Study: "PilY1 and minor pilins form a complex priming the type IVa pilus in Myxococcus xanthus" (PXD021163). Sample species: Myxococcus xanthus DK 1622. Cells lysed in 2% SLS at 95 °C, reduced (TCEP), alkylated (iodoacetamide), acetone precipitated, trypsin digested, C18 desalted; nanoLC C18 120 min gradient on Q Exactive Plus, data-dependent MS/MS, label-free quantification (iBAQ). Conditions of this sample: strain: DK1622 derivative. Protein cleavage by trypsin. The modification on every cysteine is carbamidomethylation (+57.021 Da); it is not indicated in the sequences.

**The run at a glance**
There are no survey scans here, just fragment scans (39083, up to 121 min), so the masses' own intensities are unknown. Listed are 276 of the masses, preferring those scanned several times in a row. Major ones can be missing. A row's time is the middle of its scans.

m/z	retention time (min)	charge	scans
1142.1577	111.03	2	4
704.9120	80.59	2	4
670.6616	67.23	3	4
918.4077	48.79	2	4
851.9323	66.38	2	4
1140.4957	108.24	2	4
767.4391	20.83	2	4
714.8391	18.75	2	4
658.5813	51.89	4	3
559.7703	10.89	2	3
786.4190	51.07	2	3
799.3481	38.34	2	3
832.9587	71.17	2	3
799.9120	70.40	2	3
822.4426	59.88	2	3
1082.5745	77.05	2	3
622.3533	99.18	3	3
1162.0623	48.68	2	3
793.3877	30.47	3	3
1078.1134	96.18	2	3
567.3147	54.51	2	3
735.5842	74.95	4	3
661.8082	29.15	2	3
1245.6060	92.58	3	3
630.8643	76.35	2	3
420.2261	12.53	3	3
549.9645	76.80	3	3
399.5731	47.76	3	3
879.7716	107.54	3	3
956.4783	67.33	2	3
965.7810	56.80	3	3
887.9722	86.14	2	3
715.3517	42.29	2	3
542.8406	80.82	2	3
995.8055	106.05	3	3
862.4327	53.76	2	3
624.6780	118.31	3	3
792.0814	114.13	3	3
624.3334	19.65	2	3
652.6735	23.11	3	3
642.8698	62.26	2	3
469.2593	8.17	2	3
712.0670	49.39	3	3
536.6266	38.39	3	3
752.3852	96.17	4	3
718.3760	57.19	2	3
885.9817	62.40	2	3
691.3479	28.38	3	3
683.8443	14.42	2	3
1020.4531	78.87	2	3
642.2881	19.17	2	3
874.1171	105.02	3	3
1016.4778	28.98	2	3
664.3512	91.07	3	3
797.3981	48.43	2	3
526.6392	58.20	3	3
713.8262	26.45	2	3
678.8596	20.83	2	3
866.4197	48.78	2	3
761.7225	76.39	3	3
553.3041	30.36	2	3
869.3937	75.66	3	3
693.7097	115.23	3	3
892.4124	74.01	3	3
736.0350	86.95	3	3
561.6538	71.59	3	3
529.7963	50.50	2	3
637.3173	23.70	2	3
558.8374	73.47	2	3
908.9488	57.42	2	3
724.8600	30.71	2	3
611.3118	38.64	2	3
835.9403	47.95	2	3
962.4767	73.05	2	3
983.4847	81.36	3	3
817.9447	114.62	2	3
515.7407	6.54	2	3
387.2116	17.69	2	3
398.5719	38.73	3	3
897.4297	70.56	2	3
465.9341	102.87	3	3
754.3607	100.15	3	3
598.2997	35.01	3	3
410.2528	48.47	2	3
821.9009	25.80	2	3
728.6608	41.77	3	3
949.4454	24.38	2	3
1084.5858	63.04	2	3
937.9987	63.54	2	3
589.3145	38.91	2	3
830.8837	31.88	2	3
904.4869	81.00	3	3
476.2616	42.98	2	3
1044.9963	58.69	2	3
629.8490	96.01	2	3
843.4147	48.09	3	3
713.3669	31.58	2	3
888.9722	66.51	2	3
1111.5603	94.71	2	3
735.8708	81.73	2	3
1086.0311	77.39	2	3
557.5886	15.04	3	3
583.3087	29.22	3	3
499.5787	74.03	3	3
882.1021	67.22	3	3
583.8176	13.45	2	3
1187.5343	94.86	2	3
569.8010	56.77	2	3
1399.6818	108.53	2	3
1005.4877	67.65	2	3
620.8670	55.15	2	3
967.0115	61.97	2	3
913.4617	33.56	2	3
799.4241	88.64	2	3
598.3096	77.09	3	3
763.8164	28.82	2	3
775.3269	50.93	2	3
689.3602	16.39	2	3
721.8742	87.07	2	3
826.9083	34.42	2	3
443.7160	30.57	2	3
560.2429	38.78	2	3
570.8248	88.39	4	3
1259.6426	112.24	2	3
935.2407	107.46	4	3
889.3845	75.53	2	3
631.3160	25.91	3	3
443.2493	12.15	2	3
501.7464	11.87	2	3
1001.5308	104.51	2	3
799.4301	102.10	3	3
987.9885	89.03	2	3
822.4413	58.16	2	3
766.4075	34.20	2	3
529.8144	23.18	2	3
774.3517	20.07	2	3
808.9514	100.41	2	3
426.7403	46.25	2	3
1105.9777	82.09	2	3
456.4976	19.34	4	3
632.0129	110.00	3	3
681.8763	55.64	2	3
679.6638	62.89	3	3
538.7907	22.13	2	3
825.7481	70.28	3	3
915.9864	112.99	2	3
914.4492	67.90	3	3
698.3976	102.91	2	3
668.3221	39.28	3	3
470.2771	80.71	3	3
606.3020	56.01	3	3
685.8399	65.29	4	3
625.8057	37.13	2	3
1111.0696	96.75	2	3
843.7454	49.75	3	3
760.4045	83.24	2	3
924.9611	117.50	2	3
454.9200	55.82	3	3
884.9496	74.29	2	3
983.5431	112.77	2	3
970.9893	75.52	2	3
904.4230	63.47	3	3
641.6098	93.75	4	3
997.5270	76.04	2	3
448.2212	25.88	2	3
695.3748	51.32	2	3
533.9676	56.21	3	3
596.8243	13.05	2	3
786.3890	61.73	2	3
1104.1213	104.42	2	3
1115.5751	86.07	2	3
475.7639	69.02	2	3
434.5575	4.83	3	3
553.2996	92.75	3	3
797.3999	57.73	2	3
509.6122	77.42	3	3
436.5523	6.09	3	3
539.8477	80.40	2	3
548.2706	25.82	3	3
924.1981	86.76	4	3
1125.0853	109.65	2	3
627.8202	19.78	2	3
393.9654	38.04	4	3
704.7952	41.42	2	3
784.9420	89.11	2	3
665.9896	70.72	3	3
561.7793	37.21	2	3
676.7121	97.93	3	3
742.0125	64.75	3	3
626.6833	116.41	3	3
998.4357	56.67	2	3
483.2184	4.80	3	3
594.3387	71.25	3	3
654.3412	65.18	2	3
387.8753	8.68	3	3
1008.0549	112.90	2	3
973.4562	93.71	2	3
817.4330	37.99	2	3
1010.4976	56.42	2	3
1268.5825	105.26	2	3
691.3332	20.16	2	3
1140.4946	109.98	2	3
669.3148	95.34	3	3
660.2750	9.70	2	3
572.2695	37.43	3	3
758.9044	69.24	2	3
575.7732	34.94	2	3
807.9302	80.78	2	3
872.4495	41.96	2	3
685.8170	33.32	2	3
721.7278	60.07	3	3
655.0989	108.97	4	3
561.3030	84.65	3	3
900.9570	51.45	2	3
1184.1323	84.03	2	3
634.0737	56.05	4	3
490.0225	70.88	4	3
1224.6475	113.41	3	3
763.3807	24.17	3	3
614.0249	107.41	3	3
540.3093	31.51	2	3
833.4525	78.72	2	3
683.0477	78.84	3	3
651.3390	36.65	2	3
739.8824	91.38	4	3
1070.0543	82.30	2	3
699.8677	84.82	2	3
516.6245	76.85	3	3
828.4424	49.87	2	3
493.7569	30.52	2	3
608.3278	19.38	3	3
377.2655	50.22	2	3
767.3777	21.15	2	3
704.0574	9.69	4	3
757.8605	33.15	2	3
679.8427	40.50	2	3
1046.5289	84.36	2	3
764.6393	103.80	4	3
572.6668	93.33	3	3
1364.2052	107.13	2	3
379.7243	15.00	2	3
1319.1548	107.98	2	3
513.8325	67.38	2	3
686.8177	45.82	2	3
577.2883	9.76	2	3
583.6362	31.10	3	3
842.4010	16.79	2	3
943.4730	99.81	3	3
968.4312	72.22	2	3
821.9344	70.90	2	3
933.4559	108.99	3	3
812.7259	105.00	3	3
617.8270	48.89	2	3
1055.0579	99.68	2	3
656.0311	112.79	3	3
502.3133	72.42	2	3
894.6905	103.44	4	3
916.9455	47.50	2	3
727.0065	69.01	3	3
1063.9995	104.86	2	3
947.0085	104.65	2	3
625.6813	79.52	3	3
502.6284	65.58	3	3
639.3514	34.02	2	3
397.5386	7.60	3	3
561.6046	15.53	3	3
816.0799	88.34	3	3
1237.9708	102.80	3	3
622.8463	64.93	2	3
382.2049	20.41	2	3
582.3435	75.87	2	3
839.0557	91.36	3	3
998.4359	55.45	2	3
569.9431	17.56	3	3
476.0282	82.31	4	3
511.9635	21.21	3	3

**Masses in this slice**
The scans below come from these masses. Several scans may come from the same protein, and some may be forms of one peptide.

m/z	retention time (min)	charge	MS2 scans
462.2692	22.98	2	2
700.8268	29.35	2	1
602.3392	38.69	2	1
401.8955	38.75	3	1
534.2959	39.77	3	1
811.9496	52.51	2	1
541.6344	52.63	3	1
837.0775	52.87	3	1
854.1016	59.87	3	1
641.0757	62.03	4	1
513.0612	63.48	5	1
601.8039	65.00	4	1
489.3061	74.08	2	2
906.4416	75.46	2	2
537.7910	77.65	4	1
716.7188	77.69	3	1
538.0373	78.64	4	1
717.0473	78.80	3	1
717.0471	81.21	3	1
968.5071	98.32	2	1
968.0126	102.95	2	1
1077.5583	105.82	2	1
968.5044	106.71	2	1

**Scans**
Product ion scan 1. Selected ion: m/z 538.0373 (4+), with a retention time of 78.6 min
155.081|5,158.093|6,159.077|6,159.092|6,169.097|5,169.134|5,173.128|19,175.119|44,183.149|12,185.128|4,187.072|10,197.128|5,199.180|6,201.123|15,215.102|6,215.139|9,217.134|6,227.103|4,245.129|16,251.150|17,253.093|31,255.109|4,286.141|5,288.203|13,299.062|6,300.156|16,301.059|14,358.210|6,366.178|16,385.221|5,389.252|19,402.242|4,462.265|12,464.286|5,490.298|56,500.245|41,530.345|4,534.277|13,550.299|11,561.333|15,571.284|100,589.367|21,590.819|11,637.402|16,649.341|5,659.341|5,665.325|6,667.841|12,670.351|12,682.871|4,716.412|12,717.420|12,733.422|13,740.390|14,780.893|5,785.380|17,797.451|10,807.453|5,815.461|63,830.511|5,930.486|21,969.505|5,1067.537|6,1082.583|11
Top candidate: DRLN[Deamidated]AVDALLHDPEVTTLR (confident)
Source protein: arsenite-transporting ATPase (MXAN_4294, Q1D4F4)
Fragment annotation:
158.093 → y1-NH3
159.077 → internal-N[Deamidated]A-CO
173.128 → internal-VT-CO
175.119 → y1
185.128 → internal-AL
187.072 → internal-N[Deamidated]A
197.128 → internal-TL-H2O
201.123 → internal-VT
215.102 → internal-VD
215.139 → internal-TL
227.103 → internal-PE
251.150 → internal-LH
253.093 → internal-HD
255.109 → b2-NH3
286.141 → b5++
288.203 → y2
300.156 → internal-LN[Deamidated]A
366.178 → internal-LHD
385.221 → b3
389.252 → y3
490.298 → y4
500.245 → b4
534.277 → y9++
571.284 → b5
589.367 → y5
590.819 → y10++
667.841 → b12++
670.351 → b6
682.871 → y12++
740.390 → y13++
780.893 → b14++
785.380 → b7
797.451 → y7-H2O
815.461 → y7
930.486 → y8
969.505 → b9
1067.537 → y9
1082.583 → b10

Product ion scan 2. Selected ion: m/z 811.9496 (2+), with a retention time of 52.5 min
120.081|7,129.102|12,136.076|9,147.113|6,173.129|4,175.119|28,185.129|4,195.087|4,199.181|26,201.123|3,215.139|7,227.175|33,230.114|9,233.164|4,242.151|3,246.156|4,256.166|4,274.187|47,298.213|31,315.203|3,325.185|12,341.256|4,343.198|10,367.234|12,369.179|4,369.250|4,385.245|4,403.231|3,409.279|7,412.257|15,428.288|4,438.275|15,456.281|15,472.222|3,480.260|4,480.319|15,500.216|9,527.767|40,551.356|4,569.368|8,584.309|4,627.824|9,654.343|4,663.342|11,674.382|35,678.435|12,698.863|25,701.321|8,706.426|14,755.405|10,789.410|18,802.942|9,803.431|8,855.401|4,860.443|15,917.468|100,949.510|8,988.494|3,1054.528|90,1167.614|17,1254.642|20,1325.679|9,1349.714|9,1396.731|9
Top candidate: LLAASLHGADASLEVR (confident)
Source protein: arsenite-transporting ATPase (MXAN_4294, Q1D4F4)
Fragment annotation:
173.129 → internal-SL-CO
175.119 → y1
185.129 → internal-LA
195.087 → internal-HG
199.181 → a2
201.123 → internal-SL
227.175 → b2
230.114 → internal-AAS
256.166 → internal-LAA
274.187 → y2
298.213 → b3
341.256 → a4
343.198 → internal-LAAS
369.250 → b4
403.231 → y3
428.288 → a5
438.275 → b5-H2O
456.281 → b5
527.767 → y10++
551.356 → b6-H2O
569.368 → b6
584.309 → y11++
627.824 → y12++
654.343 → y13-H2O++
663.342 → y13++
674.382 → y6
698.863 → y14++
706.426 → b7
755.405 → y15++
789.410 → y7
802.942 → parent-H2O++
803.431 → parent-NH3++
860.443 → y8
917.468 → y9
949.510 → b10
1054.528 → y10
1167.614 → y11
1254.642 → y12
1325.679 → y13
1349.714 → b14
1396.731 → y14

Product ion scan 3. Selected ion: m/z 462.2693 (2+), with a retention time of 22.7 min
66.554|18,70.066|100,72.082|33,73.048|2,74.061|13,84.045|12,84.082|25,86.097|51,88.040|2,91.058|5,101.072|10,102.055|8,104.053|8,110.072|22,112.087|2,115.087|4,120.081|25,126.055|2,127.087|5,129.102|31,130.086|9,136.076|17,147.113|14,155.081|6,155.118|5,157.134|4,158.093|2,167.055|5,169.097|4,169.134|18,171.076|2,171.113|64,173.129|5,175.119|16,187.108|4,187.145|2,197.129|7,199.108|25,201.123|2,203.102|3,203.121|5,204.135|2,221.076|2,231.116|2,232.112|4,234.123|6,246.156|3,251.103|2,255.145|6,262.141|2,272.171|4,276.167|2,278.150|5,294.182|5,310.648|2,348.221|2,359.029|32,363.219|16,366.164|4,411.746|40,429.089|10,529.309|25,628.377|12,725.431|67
Top candidate: TPPVGTVPR (confident)
Source protein: Cytochrome c family protein (MXAN_6082, Q1CZF6)
Fragment annotation:
70.066 → imm(P)
72.082 → imm(V)
74.061 → a1
112.087 → imm(R-NH3)
158.093 → y1-NH3
169.134 → internal-PV-CO
171.113 → a2
173.129 → internal-TV-CO
175.119 → y1
197.129 → internal-PV
199.108 → b2
201.123 → internal-TV
255.145 → y2-NH3
272.171 → y2
278.150 → b3-H2O
294.182 → internal-PPV
363.219 → y7++
411.746 → y8++
529.309 → y5
628.377 → y6
725.431 → y7

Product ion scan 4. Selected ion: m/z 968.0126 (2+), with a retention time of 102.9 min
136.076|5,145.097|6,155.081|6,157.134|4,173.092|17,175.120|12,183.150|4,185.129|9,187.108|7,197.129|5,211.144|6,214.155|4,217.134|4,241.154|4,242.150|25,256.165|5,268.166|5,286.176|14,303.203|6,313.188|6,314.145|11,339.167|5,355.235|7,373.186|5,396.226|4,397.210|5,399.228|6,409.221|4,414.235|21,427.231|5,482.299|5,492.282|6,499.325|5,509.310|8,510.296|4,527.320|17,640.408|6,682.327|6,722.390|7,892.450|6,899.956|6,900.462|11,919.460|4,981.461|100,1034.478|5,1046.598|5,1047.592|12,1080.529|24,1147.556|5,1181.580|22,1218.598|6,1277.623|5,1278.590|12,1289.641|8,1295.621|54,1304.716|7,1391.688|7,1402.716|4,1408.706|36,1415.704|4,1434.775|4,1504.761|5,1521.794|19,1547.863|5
Top candidate: TALQLLNTVPAMSWYAR (confident)
Source protein: arsenite-transporting ATPase (MXAN_4294, Q1D4F4)
Fragment annotation:
136.076 → imm(Y)
145.097 → a2
155.081 → b2-H2O
157.134 → internal-AL-CO
173.092 → b2
175.120 → y1
185.129 → internal-AL
197.129 → internal-VP
214.155 → internal-LQ-CO
242.150 → internal-LQ
268.166 → b3-H2O
286.176 → b3
313.188 → internal-ALQ
355.235 → internal-LQL
396.226 → b4-H2O
397.210 → b4-NH3
409.221 → y3
414.235 → b4
499.325 → a5
509.310 → b5-H2O
510.296 → b5-NH3
527.320 → b5
640.408 → b6
682.327 → y5
981.461 → y8
1080.529 → y9
1181.580 → y10
1277.623 → y11-H2O
1278.590 → y11-NH3
1295.621 → y11
1391.688 → y12-NH3
1408.706 → y12
1504.761 → y13-NH3
1521.794 → y13

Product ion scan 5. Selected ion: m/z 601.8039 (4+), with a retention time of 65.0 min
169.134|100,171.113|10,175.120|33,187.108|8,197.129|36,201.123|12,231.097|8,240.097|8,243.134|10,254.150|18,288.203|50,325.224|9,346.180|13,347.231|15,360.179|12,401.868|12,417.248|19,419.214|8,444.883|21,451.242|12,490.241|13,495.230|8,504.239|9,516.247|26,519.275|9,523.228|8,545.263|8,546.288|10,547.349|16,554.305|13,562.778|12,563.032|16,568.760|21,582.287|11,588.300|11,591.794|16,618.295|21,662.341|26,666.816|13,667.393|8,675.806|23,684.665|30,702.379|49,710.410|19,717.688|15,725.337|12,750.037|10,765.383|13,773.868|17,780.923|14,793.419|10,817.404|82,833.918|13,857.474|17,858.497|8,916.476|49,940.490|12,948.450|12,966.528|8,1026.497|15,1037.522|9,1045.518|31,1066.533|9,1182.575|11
Top candidate: GVPVGVNDHLSFHEVDVGEELR (confident)
Source protein: arsenite-transporting ATPase (MXAN_4294, Q1D4F4)
Fragment annotation:
169.134 → internal-VP-CO
175.120 → y1
197.129 → internal-VP
201.123 → internal-LS
243.134 → internal-EL
254.150 → b3
288.203 → y2
417.248 → y3
546.288 → y4
562.778 → y20++++
563.032 → y20++++ iso1
582.287 → internal-PVGVND
591.794 → y10++
684.665 → y18+++
702.379 → y6
717.688 → y19+++
750.037 → y20+++
765.383 → y13++
817.404 → y7
833.918 → y14++
916.476 → y8
948.450 → y16++
1026.497 → y18++
1045.518 → y9
1182.575 → y10

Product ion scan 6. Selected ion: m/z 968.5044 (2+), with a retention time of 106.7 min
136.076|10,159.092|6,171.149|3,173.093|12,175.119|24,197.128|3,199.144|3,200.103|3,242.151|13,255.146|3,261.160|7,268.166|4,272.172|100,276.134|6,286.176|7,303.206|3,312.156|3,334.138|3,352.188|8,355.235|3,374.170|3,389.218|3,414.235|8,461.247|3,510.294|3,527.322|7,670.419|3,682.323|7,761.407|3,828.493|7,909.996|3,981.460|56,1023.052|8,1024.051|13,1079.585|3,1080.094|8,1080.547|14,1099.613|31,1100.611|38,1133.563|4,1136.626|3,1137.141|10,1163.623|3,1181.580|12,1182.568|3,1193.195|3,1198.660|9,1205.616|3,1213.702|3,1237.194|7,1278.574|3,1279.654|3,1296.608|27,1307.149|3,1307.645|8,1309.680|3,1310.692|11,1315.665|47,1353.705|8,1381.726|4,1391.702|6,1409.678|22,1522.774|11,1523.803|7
Compared with scan 4, this peptide measures about 0.98 Da heavier. The peaks in common include that scan's b2, b3, b4, b5, y1, y5, y8 and y10. Moved by the same mass: that scan's y11 to 1296.608, y12 to 1409.678, y13 to 1522.774.
Top candidate: TALQLLN[Deamidated]TVPAMSWYAR (confident)
Source protein: arsenite-transporting ATPase (MXAN_4294, Q1D4F4)
Fragment annotation:
136.076 → imm(Y)
159.092 → imm(W)
173.093 → b2
175.119 → y1
268.166 → b3-H2O
286.176 → b3
355.235 → internal-LQL
414.235 → b4
510.294 → b5-NH3
527.322 → b5
682.323 → y5
981.460 → y8
1181.580 → y10
1296.608 → y11
1409.678 → y12
1522.774 → y13

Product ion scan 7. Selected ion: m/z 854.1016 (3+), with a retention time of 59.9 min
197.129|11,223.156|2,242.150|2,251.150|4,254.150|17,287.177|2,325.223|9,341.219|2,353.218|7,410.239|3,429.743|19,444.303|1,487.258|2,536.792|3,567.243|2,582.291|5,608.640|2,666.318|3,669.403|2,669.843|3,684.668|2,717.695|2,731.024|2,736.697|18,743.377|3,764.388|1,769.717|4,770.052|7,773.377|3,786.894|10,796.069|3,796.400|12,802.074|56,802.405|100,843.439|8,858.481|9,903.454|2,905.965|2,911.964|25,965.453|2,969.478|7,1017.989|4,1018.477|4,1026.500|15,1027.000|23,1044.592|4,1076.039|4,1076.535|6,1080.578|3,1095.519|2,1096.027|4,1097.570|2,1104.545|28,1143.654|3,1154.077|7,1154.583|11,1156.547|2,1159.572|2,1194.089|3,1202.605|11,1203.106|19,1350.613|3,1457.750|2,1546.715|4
Against scan 5, the neutral mass is about 156.10 Da heavier. Recurring here: that scan's b3. Moved by the same mass, divided by the ion's charge: scan 5's y2 to 444.303 (y3 here), y6 to 858.481 (y7 here), y10++ to 669.843 (y11++ here), y13++ to 843.439 (y14++ here), y14++ to 911.964 (y15++ here).
Top candidate: GVPVGVNDHLSFHEVDVGEELRR (confident)
Source protein: arsenite-transporting ATPase (MXAN_4294, Q1D4F4)
Fragment annotation:
254.150 → b3
287.177 → y4++
325.223 → a4
353.218 → b4
410.239 → b5
429.743 → y7++
444.303 → y3
487.258 → y8++
536.792 → y9++
582.291 → internal-PVGVND
669.843 → y11++
743.377 → y12++
769.717 → y20+++
770.052 → y20+++ iso1
786.894 → y13++
802.074 → y21+++
802.405 → y21+++ iso1
843.439 → y14++
858.481 → y7
903.454 → y15-NH3++
911.964 → y15++
969.478 → y16++
1017.989 → y17-NH3++
1026.500 → y17++
1027.000 → y17++ iso1
1076.039 → y18++
1076.535 → y18++ iso1
1096.027 → y19-NH3++
1104.545 → y19++
1154.077 → y20++
1154.583 → y20++ iso1
1194.089 → y21-NH3++
1202.605 → y21++
1203.106 → y21++ iso1

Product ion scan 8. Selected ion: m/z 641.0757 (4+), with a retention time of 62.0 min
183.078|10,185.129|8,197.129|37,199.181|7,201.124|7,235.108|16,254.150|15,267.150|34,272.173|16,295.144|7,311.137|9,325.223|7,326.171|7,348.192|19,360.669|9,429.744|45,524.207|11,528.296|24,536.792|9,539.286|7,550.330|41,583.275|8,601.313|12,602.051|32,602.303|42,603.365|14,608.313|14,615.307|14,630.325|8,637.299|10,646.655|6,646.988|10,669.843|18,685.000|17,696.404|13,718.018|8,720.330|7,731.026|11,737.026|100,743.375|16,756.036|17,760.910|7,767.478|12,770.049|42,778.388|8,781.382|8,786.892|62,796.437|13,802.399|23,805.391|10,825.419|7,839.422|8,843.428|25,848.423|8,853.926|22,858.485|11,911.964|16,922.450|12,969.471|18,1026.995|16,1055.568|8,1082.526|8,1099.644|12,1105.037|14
Against scan 7, the neutral mass is about 0.99 Da heavier. Shared peaks include scan 7's y7++, y9++, y11++, y12++, y13++, y14++, y15++ and y16++. Shifted by that mass, divided by the ion's charge: scan 7's y17++ to 1026.995, y19++ to 1105.037, y20+++ to 770.049, y21+++ to 802.399.
Top candidate: GVPVGVN[Deamidated]DHLSFHEVDVGEELRR (fairly confident)
Source protein: arsenite-transporting ATPase (MXAN_4294, Q1D4F4)
Fragment annotation:
197.129 → internal-VP
201.124 → internal-LS
235.108 → internal-SF
254.150 → b3
348.192 → internal-LSF
429.744 → y7++
536.792 → y9++
583.275 → internal-PVGVN[Deamidated]D
601.313 → y10++
602.051 → y21++++
602.303 → y21++++ iso1
608.313 → y15+++
646.655 → y16+++
646.988 → y16+++ iso1
669.843 → y11++
685.000 → y17+++
718.018 → y18+++
737.026 → y19+++
743.375 → y12++
770.049 → y20+++
778.388 → y13-NH3++
786.892 → y13++
802.399 → y21+++
843.428 → y14++
858.485 → y7
911.964 → y15++
969.471 → y16++
1026.995 → y17++
1105.037 → y19++

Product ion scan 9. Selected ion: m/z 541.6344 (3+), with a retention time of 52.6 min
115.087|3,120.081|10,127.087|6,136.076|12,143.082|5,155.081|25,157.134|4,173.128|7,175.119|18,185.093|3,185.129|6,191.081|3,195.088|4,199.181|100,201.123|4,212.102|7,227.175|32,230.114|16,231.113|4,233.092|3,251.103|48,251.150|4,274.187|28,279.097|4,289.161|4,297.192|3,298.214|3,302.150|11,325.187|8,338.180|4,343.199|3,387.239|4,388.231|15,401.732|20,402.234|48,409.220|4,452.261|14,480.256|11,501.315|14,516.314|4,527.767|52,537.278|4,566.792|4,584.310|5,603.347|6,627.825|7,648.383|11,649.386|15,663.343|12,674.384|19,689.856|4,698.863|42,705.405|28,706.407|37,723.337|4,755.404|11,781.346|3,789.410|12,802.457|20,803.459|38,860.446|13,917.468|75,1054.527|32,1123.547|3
Same neutral mass as scan 2, in a different charge state and at about the same time. The peaks in common include that scan's y9, y10, y10++, y11++, y12++, y13++, y14++ and y15++.
Top candidate: LLAASLHGADASLEVR (confident)
Source protein: arsenite-transporting ATPase (MXAN_4294, Q1D4F4)
Fragment annotation:
115.087 → internal-AA-CO
143.082 → internal-AA
157.134 → internal-LA-CO
173.128 → internal-SL-CO
175.119 → y1
185.129 → internal-LA
195.088 → internal-HG
199.181 → a2
201.123 → internal-SL
212.102 → internal-AAS-H2O
227.175 → b2
230.114 → internal-AAS
251.150 → internal-LH
274.187 → y2
298.214 → b3
338.180 → internal-SLH
343.199 → internal-LAAS
409.220 → internal-ASLH
516.314 → y4
527.767 → y10++
584.310 → y11++
603.347 → y5
627.825 → y12++
663.343 → y13++
674.384 → y6
689.856 → y14-H2O++
698.863 → y14++
755.404 → y15++
789.410 → y7
860.446 → y8
917.468 → y9
1054.527 → y10
Probably co-isolated: DYPGFIVNR/2 at m/z 540.78, with b2 279.097, y2 289.161, y3 388.231, y4 501.315, y5 648.383, y6 705.405, y7 802.457

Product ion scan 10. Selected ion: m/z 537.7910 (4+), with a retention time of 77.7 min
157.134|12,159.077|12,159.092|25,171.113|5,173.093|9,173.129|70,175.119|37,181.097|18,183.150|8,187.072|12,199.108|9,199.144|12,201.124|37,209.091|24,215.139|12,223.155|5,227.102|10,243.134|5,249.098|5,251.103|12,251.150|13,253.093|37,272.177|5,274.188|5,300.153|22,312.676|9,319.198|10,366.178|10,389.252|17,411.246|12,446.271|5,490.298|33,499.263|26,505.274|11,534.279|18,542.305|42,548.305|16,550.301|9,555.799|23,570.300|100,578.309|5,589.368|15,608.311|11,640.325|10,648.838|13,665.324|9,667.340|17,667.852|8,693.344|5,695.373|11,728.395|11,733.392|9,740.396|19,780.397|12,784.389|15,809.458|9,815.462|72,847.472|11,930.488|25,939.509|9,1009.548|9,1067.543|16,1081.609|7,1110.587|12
Against scan 1, the neutral mass is about 0.99 Da lighter. Shared peaks include that scan's y3, y4, y5, y7, y8, y9, y9++ and y13++. Shifted by that mass, divided by the ion's charge: scan 1's b4 to 499.263, b5 to 570.300, b7 to 784.389, b10 to 1081.609, b12++ to 667.340.
Top candidate: DRLNAVDALLHDPEVTTLR (confident)
Source protein: arsenite-transporting ATPase (MXAN_4294, Q1D4F4)
Fragment annotation:
175.119 → y1
366.178 → internal-LHD
389.252 → y3
490.298 → y4
499.263 → b4
534.279 → y9++
542.305 → a5
570.300 → b5
589.368 → y5
667.340 → b12++
740.396 → y13++
780.397 → b14++
784.389 → b7
815.462 → y7
930.488 → y8
1067.543 → y9
1081.609 → b10

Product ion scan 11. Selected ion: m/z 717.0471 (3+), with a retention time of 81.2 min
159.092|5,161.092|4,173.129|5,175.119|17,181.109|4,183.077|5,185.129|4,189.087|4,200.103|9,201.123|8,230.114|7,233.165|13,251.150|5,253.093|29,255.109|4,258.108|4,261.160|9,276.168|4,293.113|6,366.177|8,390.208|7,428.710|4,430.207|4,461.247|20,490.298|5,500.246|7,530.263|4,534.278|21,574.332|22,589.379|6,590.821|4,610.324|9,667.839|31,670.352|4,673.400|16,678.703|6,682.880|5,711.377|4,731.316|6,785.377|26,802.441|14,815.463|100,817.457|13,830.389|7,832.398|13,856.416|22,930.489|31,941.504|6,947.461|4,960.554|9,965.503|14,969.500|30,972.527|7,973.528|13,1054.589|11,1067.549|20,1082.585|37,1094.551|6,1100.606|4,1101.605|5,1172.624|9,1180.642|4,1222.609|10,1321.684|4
Same neutral mass as scan 1, at another charge, but 3 min later. The peaks in common include scan 1's y1, y4, y7, y8, y9, y9++, y10++ and y12++.
Top candidate: DRLN[Deamidated]AVDALLHDPEVTTLR (fairly confident)
Source protein: arsenite-transporting ATPase (MXAN_4294, Q1D4F4)
Fragment annotation:
173.129 → internal-VT-CO
175.119 → y1
185.129 → internal-AL
201.123 → internal-VT
251.150 → internal-LH
253.093 → internal-HD
255.109 → b2-NH3
366.177 → internal-LHD
428.710 → b8++
490.298 → y4
500.246 → b4
534.278 → y9++
590.821 → y10++
610.324 → b11++
667.839 → b12++
670.352 → b6
678.703 → y18+++
682.880 → y12++
711.377 → parent-NH3+++
785.377 → b7
815.463 → y7
856.416 → b8
930.489 → y8
941.504 → a9
969.500 → b9
1054.589 → a10
1067.549 → y9
1082.585 → b10
1180.642 → y10

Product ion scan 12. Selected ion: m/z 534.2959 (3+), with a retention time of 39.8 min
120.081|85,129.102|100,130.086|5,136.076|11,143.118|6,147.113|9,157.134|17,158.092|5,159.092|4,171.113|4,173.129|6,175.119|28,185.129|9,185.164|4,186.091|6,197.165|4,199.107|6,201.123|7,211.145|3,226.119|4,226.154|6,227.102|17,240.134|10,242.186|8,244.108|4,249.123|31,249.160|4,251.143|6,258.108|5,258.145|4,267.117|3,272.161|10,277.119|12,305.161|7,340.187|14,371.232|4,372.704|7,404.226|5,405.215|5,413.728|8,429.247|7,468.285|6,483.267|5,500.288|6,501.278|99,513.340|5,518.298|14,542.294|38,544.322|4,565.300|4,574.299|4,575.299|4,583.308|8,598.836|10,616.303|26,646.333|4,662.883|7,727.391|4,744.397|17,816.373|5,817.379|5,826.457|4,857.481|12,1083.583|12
Top candidate: FEKLPELKDPTQR (confident)
Source protein: Cytochrome c family protein (MXAN_6082, Q1CZF6)
Fragment annotation:
120.081 → imm(F)
158.092 → y1-NH3
171.113 → internal-PT-CO
175.119 → y1
199.107 → internal-PT
211.145 → internal-LP
227.102 → internal-PE
240.134 → internal-EK-H2O
242.186 → internal-KL
249.123 → a2
251.143 → y4++
258.145 → internal-EK
277.119 → b2
340.187 → internal-LPE
371.232 → internal-EKL
372.704 → b6++
404.226 → y3
405.215 → b3
429.247 → b7++
468.285 → internal-EKLP
483.267 → y4-H2O
500.288 → b4-H2O
501.278 → y4
518.298 → b4
542.294 → y9++
583.308 → internal-PELKD
598.836 → y10++
616.303 → y5
662.883 → y11++
744.397 → b6
857.481 → b7
1083.583 → y9

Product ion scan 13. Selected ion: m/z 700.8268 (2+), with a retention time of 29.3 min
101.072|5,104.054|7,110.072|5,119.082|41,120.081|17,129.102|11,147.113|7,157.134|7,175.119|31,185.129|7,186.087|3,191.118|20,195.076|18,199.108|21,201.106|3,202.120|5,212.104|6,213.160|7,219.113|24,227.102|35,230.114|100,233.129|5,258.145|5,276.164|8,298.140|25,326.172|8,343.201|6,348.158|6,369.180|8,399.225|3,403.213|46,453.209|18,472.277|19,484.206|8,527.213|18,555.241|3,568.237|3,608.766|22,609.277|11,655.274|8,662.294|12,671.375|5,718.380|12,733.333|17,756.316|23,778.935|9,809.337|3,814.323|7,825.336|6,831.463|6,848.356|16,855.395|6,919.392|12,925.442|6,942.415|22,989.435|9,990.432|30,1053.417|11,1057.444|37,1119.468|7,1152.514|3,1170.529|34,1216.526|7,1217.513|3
Top candidate: LAPEAADAGSDPMR (confident)
Source protein: arsenite-transporting ATPase (MXAN_4294, Q1D4F4)
Fragment annotation:
104.054 → imm(M)
157.134 → a2
175.119 → y1
185.129 → b2
298.140 → internal-APE
369.180 → internal-APEA
403.213 → y3
484.206 → internal-PEAAD
555.241 → internal-PEAADA
608.766 → y12++
662.294 → y6
733.333 → y7
848.356 → y8
919.392 → y9
990.432 → y10
1119.468 → y11
1216.526 → y12
Probably co-isolated: TQIDSVTSDYDR/2 at m/z 700.32, with b2 230.114, y3 453.209, y4 568.237, y6 756.316, y8 942.415, y9 1057.444, y10 1170.529

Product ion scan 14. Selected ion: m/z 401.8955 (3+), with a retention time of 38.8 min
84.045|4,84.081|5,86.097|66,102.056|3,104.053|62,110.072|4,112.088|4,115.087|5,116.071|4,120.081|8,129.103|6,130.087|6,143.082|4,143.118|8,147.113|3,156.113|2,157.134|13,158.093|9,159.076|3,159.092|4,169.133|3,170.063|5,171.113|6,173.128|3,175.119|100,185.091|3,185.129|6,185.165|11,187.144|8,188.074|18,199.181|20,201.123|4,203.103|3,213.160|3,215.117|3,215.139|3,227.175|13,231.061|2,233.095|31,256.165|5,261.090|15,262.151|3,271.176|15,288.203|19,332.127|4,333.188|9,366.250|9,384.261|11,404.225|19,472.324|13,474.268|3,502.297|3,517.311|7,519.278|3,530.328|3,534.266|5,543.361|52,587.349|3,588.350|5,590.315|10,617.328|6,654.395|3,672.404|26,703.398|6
Top candidate: TTVAAATALAASR (confident)
Source protein: arsenite-transporting ATPase (MXAN_4294, Q1D4F4)
Fragment annotation:
86.097 → imm(L/I)
112.088 → imm(R-NH3)
158.093 → y1-NH3
175.119 → y1
185.091 → b2-H2O
203.103 → b2
256.165 → internal-ALA
262.151 → y2
333.188 → y3
404.225 → y4
517.311 → y5
588.350 → y6

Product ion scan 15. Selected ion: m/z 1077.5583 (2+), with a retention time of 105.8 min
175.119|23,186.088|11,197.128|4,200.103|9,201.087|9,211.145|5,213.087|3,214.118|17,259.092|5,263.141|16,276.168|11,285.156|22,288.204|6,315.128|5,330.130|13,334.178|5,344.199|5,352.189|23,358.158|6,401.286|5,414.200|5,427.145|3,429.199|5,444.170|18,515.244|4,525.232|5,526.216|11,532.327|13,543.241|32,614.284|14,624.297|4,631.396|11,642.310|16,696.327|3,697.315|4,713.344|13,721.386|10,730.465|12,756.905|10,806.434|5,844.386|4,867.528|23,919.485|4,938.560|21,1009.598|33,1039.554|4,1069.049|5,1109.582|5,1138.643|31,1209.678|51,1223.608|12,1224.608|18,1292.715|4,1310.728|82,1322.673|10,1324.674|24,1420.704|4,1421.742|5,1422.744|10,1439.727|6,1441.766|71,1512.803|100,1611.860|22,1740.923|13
Top candidate: VNAEEVAMTAEAAHVVMLLR (confident)
Source protein: arsenite-transporting ATPase (MXAN_4294, Q1D4F4)
Fragment annotation:
175.119 → y1
186.088 → internal-NA
201.087 → internal-AE
214.118 → b2
259.092 → internal-EE
285.156 → b3
288.204 → y2
315.128 → internal-NAE
330.130 → internal-AEE
344.199 → internal-VML
358.158 → internal-EEV
401.286 → y3
414.200 → b4
429.199 → internal-AEEV
444.170 → internal-NAEE
515.244 → a5
525.232 → b5-H2O
526.216 → b5-NH3
532.327 → y4
543.241 → b5
624.297 → b6-H2O
631.396 → y5
642.310 → b6
696.327 → b7-NH3
713.344 → b7
721.386 → y13++
730.465 → y6
756.905 → y14++
806.434 → y15++
844.386 → b8
867.528 → y7
938.560 → y8
1009.598 → y9
1069.049 → parent-NH3++
1138.643 → y10
1209.678 → y11
1292.715 → y12-H2O
1310.728 → y12
1441.766 → y13
1512.803 → y14
1611.860 → y15
1740.923 → y16

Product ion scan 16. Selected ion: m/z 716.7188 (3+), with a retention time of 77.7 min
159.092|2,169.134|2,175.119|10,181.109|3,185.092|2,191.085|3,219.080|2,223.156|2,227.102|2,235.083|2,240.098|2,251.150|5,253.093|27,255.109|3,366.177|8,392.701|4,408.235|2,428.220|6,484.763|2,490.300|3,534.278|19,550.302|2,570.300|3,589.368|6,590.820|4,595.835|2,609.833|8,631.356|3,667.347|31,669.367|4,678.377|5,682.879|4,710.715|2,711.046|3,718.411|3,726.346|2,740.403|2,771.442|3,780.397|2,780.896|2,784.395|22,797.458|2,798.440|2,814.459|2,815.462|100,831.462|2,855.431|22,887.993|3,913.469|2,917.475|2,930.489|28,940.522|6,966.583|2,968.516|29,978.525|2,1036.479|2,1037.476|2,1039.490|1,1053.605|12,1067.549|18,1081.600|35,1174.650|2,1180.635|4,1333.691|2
The same neutral mass as scan 10, in a different charge state and at about the same time. The peaks in common include that scan's b14++, y1, y4, y5, y7, y8, y9 and y9++.
Top candidate: DRLNAVDALLHDPEVTTLR (confident)
Source protein: arsenite-transporting ATPase (MXAN_4294, Q1D4F4)
Fragment annotation:
175.119 → y1
223.156 → internal-LH-CO
227.102 → internal-PE
251.150 → internal-LH
253.093 → internal-HD
255.109 → b2-NH3
366.177 → internal-LHD
392.701 → b7++
408.235 → y7++
428.220 → b8++
484.763 → b9++
490.300 → y4
534.278 → y9++
570.300 → b5
589.368 → y5
590.820 → y10++
609.833 → b11++
667.347 → b12++
669.367 → b6
678.377 → y18+++
682.879 → y12++
710.715 → parent-H2O+++
711.046 → parent-NH3+++
718.411 → y6
780.397 → b14++
780.896 → b14++ iso1
784.395 → b7
797.458 → y7-H2O
798.440 → y7-NH3
815.462 → y7
855.431 → b8
913.469 → y8-NH3
930.489 → y8
940.522 → a9
968.516 → b9
1053.605 → a10
1067.549 → y9
1081.600 → b10
1180.635 → y10
1333.691 → b12

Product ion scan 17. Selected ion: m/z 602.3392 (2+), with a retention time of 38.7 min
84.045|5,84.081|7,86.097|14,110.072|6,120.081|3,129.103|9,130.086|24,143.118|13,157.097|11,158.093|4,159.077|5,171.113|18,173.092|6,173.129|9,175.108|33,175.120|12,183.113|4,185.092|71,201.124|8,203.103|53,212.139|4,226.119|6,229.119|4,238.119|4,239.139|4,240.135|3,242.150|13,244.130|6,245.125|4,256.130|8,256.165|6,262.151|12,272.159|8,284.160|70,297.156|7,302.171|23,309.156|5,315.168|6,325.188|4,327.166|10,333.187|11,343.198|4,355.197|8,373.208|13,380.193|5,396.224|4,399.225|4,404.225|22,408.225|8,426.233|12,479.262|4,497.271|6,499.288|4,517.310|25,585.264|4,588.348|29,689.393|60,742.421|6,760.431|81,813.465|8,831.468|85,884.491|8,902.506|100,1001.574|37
The same neutral mass as scan 14, in a different charge state and at about the same time. Recurring here: scan 14's b2, y1, y2, y3, y4, y5 and y6.
Top candidate: TTVAAATALAASR (confident)
Source protein: arsenite-transporting ATPase (MXAN_4294, Q1D4F4)
Fragment annotation:
86.097 → imm(L/I)
143.118 → internal-VA-CO
158.093 → y1-NH3
159.077 → internal-AS
171.113 → internal-VA
173.092 → internal-AT
173.129 → internal-TV-CO
175.108 → a2
175.120 → y1
183.113 → internal-TV-H2O
185.092 → b2-H2O
201.124 → internal-TV
203.103 → b2
226.119 → internal-AAT-H2O
242.150 → internal-VAA
244.130 → internal-AAT
245.125 → y2-NH3
256.165 → internal-ALA
262.151 → y2
272.159 → internal-TVA
284.160 → b3-H2O
302.171 → b3
315.168 → internal-AAAT
333.187 → y3
343.198 → internal-TVAA
355.197 → b4-H2O
373.208 → b4
404.225 → y4
426.233 → b5-H2O
497.271 → b6-H2O
517.310 → y5
588.348 → y6
689.393 → y7
742.421 → y8-H2O
760.431 → y8
813.465 → y9-H2O
831.468 → y9
884.491 → y10-H2O
902.506 → y10
1001.574 → y11

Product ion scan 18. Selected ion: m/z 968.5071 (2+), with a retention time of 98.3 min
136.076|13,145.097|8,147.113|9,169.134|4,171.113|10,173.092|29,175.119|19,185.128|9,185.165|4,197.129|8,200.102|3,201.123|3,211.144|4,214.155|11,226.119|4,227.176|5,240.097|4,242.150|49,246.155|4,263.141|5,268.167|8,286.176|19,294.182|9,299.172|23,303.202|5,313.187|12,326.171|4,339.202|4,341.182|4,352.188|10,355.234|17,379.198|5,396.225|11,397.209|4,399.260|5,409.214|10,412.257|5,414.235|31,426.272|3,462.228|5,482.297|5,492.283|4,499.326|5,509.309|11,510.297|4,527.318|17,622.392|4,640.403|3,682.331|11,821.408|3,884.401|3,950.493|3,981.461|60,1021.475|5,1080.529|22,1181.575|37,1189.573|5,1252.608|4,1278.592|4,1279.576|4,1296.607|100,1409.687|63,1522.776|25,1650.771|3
Same precursor as scan 6, but 8 min earlier. Recurring here: that scan's b5, y1, y5, y8, y10, y11, y12 and y13.
Top candidate: TALQLLN[Deamidated]TVPAMSWYAR (confident)
Source protein: arsenite-transporting ATPase (MXAN_4294, Q1D4F4)
Fragment annotation:
136.076 → imm(Y)
145.097 → a2
169.134 → internal-VP-CO
173.092 → b2
175.119 → y1
185.128 → internal-AL
197.129 → internal-VP
201.123 → internal-TV
214.155 → internal-LQ-CO
227.176 → internal-LL
242.150 → internal-LQ
246.155 → y2
268.167 → b3-H2O
286.176 → b3
313.187 → internal-ALQ
355.234 → internal-LQL
396.225 → b4-H2O
397.209 → b4-NH3
414.235 → b4
426.272 → internal-ALQL
499.326 → a5
509.309 → b5-H2O
510.297 → b5-NH3
527.318 → b5
622.392 → b6-H2O
640.403 → b6
682.331 → y5
884.401 → y7
981.461 → y8
1080.529 → y9
1181.575 → y10
1278.592 → y11-H2O
1279.576 → y11-NH3
1296.607 → y11
1409.687 → y12
1522.776 → y13

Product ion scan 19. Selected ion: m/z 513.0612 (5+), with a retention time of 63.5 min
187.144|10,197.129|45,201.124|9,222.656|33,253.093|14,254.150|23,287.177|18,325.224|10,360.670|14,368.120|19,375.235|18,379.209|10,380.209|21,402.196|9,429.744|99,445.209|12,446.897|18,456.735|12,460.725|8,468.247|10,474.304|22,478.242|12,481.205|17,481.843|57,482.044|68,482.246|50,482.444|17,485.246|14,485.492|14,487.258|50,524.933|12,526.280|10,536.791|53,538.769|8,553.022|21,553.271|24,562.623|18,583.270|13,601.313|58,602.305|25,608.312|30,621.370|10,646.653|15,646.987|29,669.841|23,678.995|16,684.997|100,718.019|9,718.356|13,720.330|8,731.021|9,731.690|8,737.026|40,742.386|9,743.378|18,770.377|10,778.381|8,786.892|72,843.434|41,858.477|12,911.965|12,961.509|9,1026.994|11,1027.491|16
The same neutral mass as scan 8, in a different charge state. Recurring here: scan 8's y14++, y15++, y15+++, y16+++, y17++, y17+++, y18+++ and y19+++.
Top candidate: GVPVGVN[Deamidated]DHLSFHEVDVGEELRR (fairly confident)
Source protein: arsenite-transporting ATPase (MXAN_4294, Q1D4F4)
Fragment annotation:
197.129 → internal-VP
201.124 → internal-LS
222.656 → y3++
253.093 → internal-DH
254.150 → b3
287.177 → y4++
368.120 → internal-N[Deamidated]DH
380.209 → y6++
429.744 → y7++
446.897 → y11+++
468.247 → internal-PVGVN[Deamidated]
481.205 → internal-N[Deamidated]DHL
481.843 → y21^5
482.044 → y21^5 iso1
482.246 → y21^5 iso2
482.444 → y21^5 iso3
487.258 → y8++
524.933 → y13+++
536.791 → y9++
538.769 → b11++
562.623 → y14+++
583.270 → internal-PVGVN[Deamidated]D
601.313 → y10++
608.312 → y15+++
646.653 → y16+++
646.987 → y16+++ iso1
669.841 → y11++
684.997 → y17+++
718.019 → y18+++
718.356 → y18+++ iso1
737.026 → y19+++
742.386 → y6-NH3
743.378 → y12++
778.381 → y13-NH3++
786.892 → y13++
843.434 → y14++
858.477 → y7
911.965 → y15++
1026.994 → y17++
1027.491 → y17++ iso1

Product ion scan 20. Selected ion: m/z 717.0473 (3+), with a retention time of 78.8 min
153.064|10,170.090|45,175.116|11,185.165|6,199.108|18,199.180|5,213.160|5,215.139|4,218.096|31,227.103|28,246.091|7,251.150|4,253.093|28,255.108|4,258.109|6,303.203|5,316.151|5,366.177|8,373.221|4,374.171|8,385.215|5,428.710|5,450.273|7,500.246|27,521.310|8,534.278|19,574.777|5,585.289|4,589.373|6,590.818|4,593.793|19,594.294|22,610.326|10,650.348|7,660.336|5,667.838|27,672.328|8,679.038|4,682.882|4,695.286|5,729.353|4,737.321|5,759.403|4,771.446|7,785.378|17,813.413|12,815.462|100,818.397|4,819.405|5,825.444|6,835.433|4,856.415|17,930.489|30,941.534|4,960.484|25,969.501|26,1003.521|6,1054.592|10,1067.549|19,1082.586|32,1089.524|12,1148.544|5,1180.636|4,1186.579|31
Same neutral mass as scan 1, at another charge and at about the same time. Shared peaks include scan 1's y1, y5, y7, y8, y9, y9++, y10++ and y12++.
Top candidate: DRLN[Deamidated]AVDALLHDPEVTTLR (confident)
Source protein: arsenite-transporting ATPase (MXAN_4294, Q1D4F4)
Fragment annotation:
175.116 → y1
199.108 → internal-PE-CO
215.139 → internal-TL
227.103 → internal-PE
251.150 → internal-LH
253.093 → internal-HD
255.108 → b2-NH3
366.177 → internal-LHD
385.215 → b3
428.710 → b8++
500.246 → b4
534.278 → y9++
589.373 → y5
590.818 → y10++
610.326 → b11++
667.838 → b12++
682.882 → y12++
785.378 → b7
815.462 → y7
825.444 → y15++
856.415 → b8
930.489 → y8
969.501 → b9
1054.592 → a10
1067.549 → y9
1082.586 → b10
1180.636 → y10

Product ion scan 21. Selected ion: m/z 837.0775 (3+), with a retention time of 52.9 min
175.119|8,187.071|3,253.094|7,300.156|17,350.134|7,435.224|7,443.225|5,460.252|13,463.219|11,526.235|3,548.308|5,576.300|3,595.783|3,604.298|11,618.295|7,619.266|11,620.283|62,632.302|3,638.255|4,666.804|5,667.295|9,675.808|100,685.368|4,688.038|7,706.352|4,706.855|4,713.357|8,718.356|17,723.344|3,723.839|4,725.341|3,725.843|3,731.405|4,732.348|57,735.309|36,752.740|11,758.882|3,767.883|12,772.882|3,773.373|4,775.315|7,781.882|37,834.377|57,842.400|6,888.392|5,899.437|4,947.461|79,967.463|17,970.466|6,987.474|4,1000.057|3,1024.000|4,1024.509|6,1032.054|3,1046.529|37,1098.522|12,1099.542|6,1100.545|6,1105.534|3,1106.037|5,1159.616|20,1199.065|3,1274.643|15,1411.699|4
Top candidate: LGEYLHEQQHDLVIVDCPSTR (confident)
Source protein: arsenite-transporting ATPase (MXAN_4294, Q1D4F4)
Fragment annotation:
175.119 → y1
187.071 → internal-GE
253.094 → internal-HD
300.156 → b3
350.134 → internal-GEY
435.224 → a4
443.225 → y4-NH3
460.252 → y4
463.219 → b4
548.308 → a5
576.300 → b5
618.295 → b10++
620.283 → y5
666.804 → b11-H2O++
667.295 → b11-NH3++
675.808 → b11++
685.368 → a6
706.352 → y12++
706.855 → y12++ iso1
713.357 → b6
723.344 → b12-H2O++
723.839 → b12-NH3++
732.348 → b12++
735.309 → y6
772.882 → b13-H2O++
773.373 → b13-NH3++
781.882 → b13++
834.377 → y7
842.400 → b7
947.461 → y8
967.463 → y16++
970.466 → b8
1024.000 → y17++
1024.509 → y17++ iso1
1046.529 → y9
1098.522 → b9
1105.534 → y18++
1106.037 → y18++ iso1
1159.616 → y10
1274.643 → y11
1411.699 → y12

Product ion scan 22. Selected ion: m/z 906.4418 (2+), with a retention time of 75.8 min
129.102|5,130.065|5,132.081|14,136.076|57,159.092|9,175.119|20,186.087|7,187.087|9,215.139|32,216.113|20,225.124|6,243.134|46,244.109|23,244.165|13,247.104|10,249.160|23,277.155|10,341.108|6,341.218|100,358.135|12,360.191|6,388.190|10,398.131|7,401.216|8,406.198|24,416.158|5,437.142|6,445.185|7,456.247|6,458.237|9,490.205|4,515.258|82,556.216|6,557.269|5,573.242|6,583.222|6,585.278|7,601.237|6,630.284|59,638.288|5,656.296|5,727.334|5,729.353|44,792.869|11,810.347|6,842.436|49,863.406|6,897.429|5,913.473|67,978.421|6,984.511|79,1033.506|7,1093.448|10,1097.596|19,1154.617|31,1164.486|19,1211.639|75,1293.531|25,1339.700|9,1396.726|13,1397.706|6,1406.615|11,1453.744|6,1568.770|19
Top candidate: GWN[Deamidated]GGQGGLAALVDGGPER (confident)
Source protein: arsenite-transporting ATPase (MXAN_4294, Q1D4F4)
Fragment annotation:
159.092 → imm(W)
175.119 → y1
186.087 → internal-GQ
216.113 → a2
244.109 → b2
358.135 → internal-N[Deamidated]GGQ
401.216 → y3
416.158 → b4
458.237 → y4
515.258 → y5
573.242 → a6
583.222 → b6-H2O
601.237 → b6
630.284 → y6
729.353 → y7
810.347 → b9-H2O
842.436 → y8
897.429 → parent-H2O++
913.473 → y9
984.511 → y10
1097.596 → y11
1154.617 → y12
1211.639 → y13
1339.700 → y14
1396.726 → y15
1453.744 → y16
1568.770 → y17

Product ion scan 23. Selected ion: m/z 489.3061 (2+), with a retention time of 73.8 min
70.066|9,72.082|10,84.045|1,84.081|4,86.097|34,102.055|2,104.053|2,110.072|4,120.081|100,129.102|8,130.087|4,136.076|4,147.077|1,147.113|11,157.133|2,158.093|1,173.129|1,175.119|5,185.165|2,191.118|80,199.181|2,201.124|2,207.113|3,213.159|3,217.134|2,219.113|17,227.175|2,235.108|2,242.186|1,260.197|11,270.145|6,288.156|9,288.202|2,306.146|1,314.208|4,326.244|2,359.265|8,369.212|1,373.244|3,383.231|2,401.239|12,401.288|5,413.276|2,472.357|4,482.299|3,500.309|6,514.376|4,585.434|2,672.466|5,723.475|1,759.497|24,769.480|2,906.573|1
Top candidate: AFSSLLVLK (confident)
Source protein: arsenite-transporting ATPase (MXAN_4294, Q1D4F4)
Fragment annotation:
72.082 → imm(V)
84.081 → imm(K-NH3)
86.097 → imm(L/I)
120.081 → imm(F)
129.102 → y1-H2O
130.087 → y1-NH3
147.113 → y1
173.129 → internal-SL-CO
185.165 → internal-LV-CO
191.118 → a2
199.181 → internal-LL-CO
201.124 → internal-SL
207.113 → internal-FS-CO
213.159 → internal-LV
219.113 → b2
227.175 → internal-LL
235.108 → internal-FS
242.186 → y2-H2O
260.197 → y2
270.145 → internal-SSL-H2O
288.156 → internal-SSL
306.146 → b3
314.208 → internal-SLL
326.244 → internal-LLV
359.265 → y3
401.239 → internal-SSLL
413.276 → internal-SLLV
585.434 → y5
672.466 → y6
759.497 → y7
906.573 → y8

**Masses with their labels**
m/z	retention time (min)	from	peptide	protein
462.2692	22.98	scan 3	TPPVGTVPR	Cytochrome c family protein (Q1CZF6)
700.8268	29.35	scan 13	LAPEAADAGSDPMR	arsenite-transporting ATPase (Q1D4F4)
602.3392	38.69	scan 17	TTVAAATALAASR	arsenite-transporting ATPase (Q1D4F4)
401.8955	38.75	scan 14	TTVAAATALAASR	arsenite-transporting ATPase (Q1D4F4)
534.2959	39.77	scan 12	FEKLPELKDPTQR	Cytochrome c family protein (Q1CZF6)
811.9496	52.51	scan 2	LLAASLHGADASLEVR	arsenite-transporting ATPase (Q1D4F4)
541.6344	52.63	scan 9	LLAASLHGADASLEVR	arsenite-transporting ATPase (Q1D4F4)
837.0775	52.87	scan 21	LGEYLHEQQHDLVIVDCPSTR	arsenite-transporting ATPase (Q1D4F4)
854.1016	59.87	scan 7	GVPVGVNDHLSFHEVDVGEELRR	arsenite-transporting ATPase (Q1D4F4)
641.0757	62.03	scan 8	GVPVGVN[Deamidated]DHLSFHEVDVGEELRR	arsenite-transporting ATPase (Q1D4F4)
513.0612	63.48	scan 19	GVPVGVN[Deamidated]DHLSFHEVDVGEELRR	arsenite-transporting ATPase (Q1D4F4)
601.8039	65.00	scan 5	GVPVGVNDHLSFHEVDVGEELR	arsenite-transporting ATPase (Q1D4F4)
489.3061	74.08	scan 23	AFSSLLVLK	arsenite-transporting ATPase (Q1D4F4)
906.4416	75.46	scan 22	GWN[Deamidated]GGQGGLAALVDGGPER	arsenite-transporting ATPase (Q1D4F4)
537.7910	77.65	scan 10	DRLNAVDALLHDPEVTTLR	arsenite-transporting ATPase (Q1D4F4)
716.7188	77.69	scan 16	DRLNAVDALLHDPEVTTLR	arsenite-transporting ATPase (Q1D4F4)
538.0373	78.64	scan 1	DRLN[Deamidated]AVDALLHDPEVTTLR	arsenite-transporting ATPase (Q1D4F4)
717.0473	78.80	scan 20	DRLN[Deamidated]AVDALLHDPEVTTLR	arsenite-transporting ATPase (Q1D4F4)
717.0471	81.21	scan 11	DRLN[Deamidated]AVDALLHDPEVTTLR	arsenite-transporting ATPase (Q1D4F4)
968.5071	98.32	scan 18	TALQLLN[Deamidated]TVPAMSWYAR	arsenite-transporting ATPase (Q1D4F4)
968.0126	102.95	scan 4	TALQLLNTVPAMSWYAR	arsenite-transporting ATPase (Q1D4F4)
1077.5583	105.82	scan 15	VNAEEVAMTAEAAHVVMLLR	arsenite-transporting ATPase (Q1D4F4)
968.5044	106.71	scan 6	TALQLLN[Deamidated]TVPAMSWYAR	arsenite-transporting ATPase (Q1D4F4)

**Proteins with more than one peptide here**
- Scans 1, 2, 4, 5, 6, 7, 8, 9, 10, 11, 13, 14, 15, 16, 17, 18, 19, 20, 21, 22 and 23: 11 peptides of arsenite-transporting ATPase (MXAN_4294, Q1D4F4). These scans cover residues 16-28, 60-159, 173-207, 242-255 and 267-275 of its 387 residues.
- Scans 3 and 12: 2 peptides of Cytochrome c family protein (MXAN_6082, Q1CZF6). These scans cover residues 49-57 and 60-72 of its 197 residues.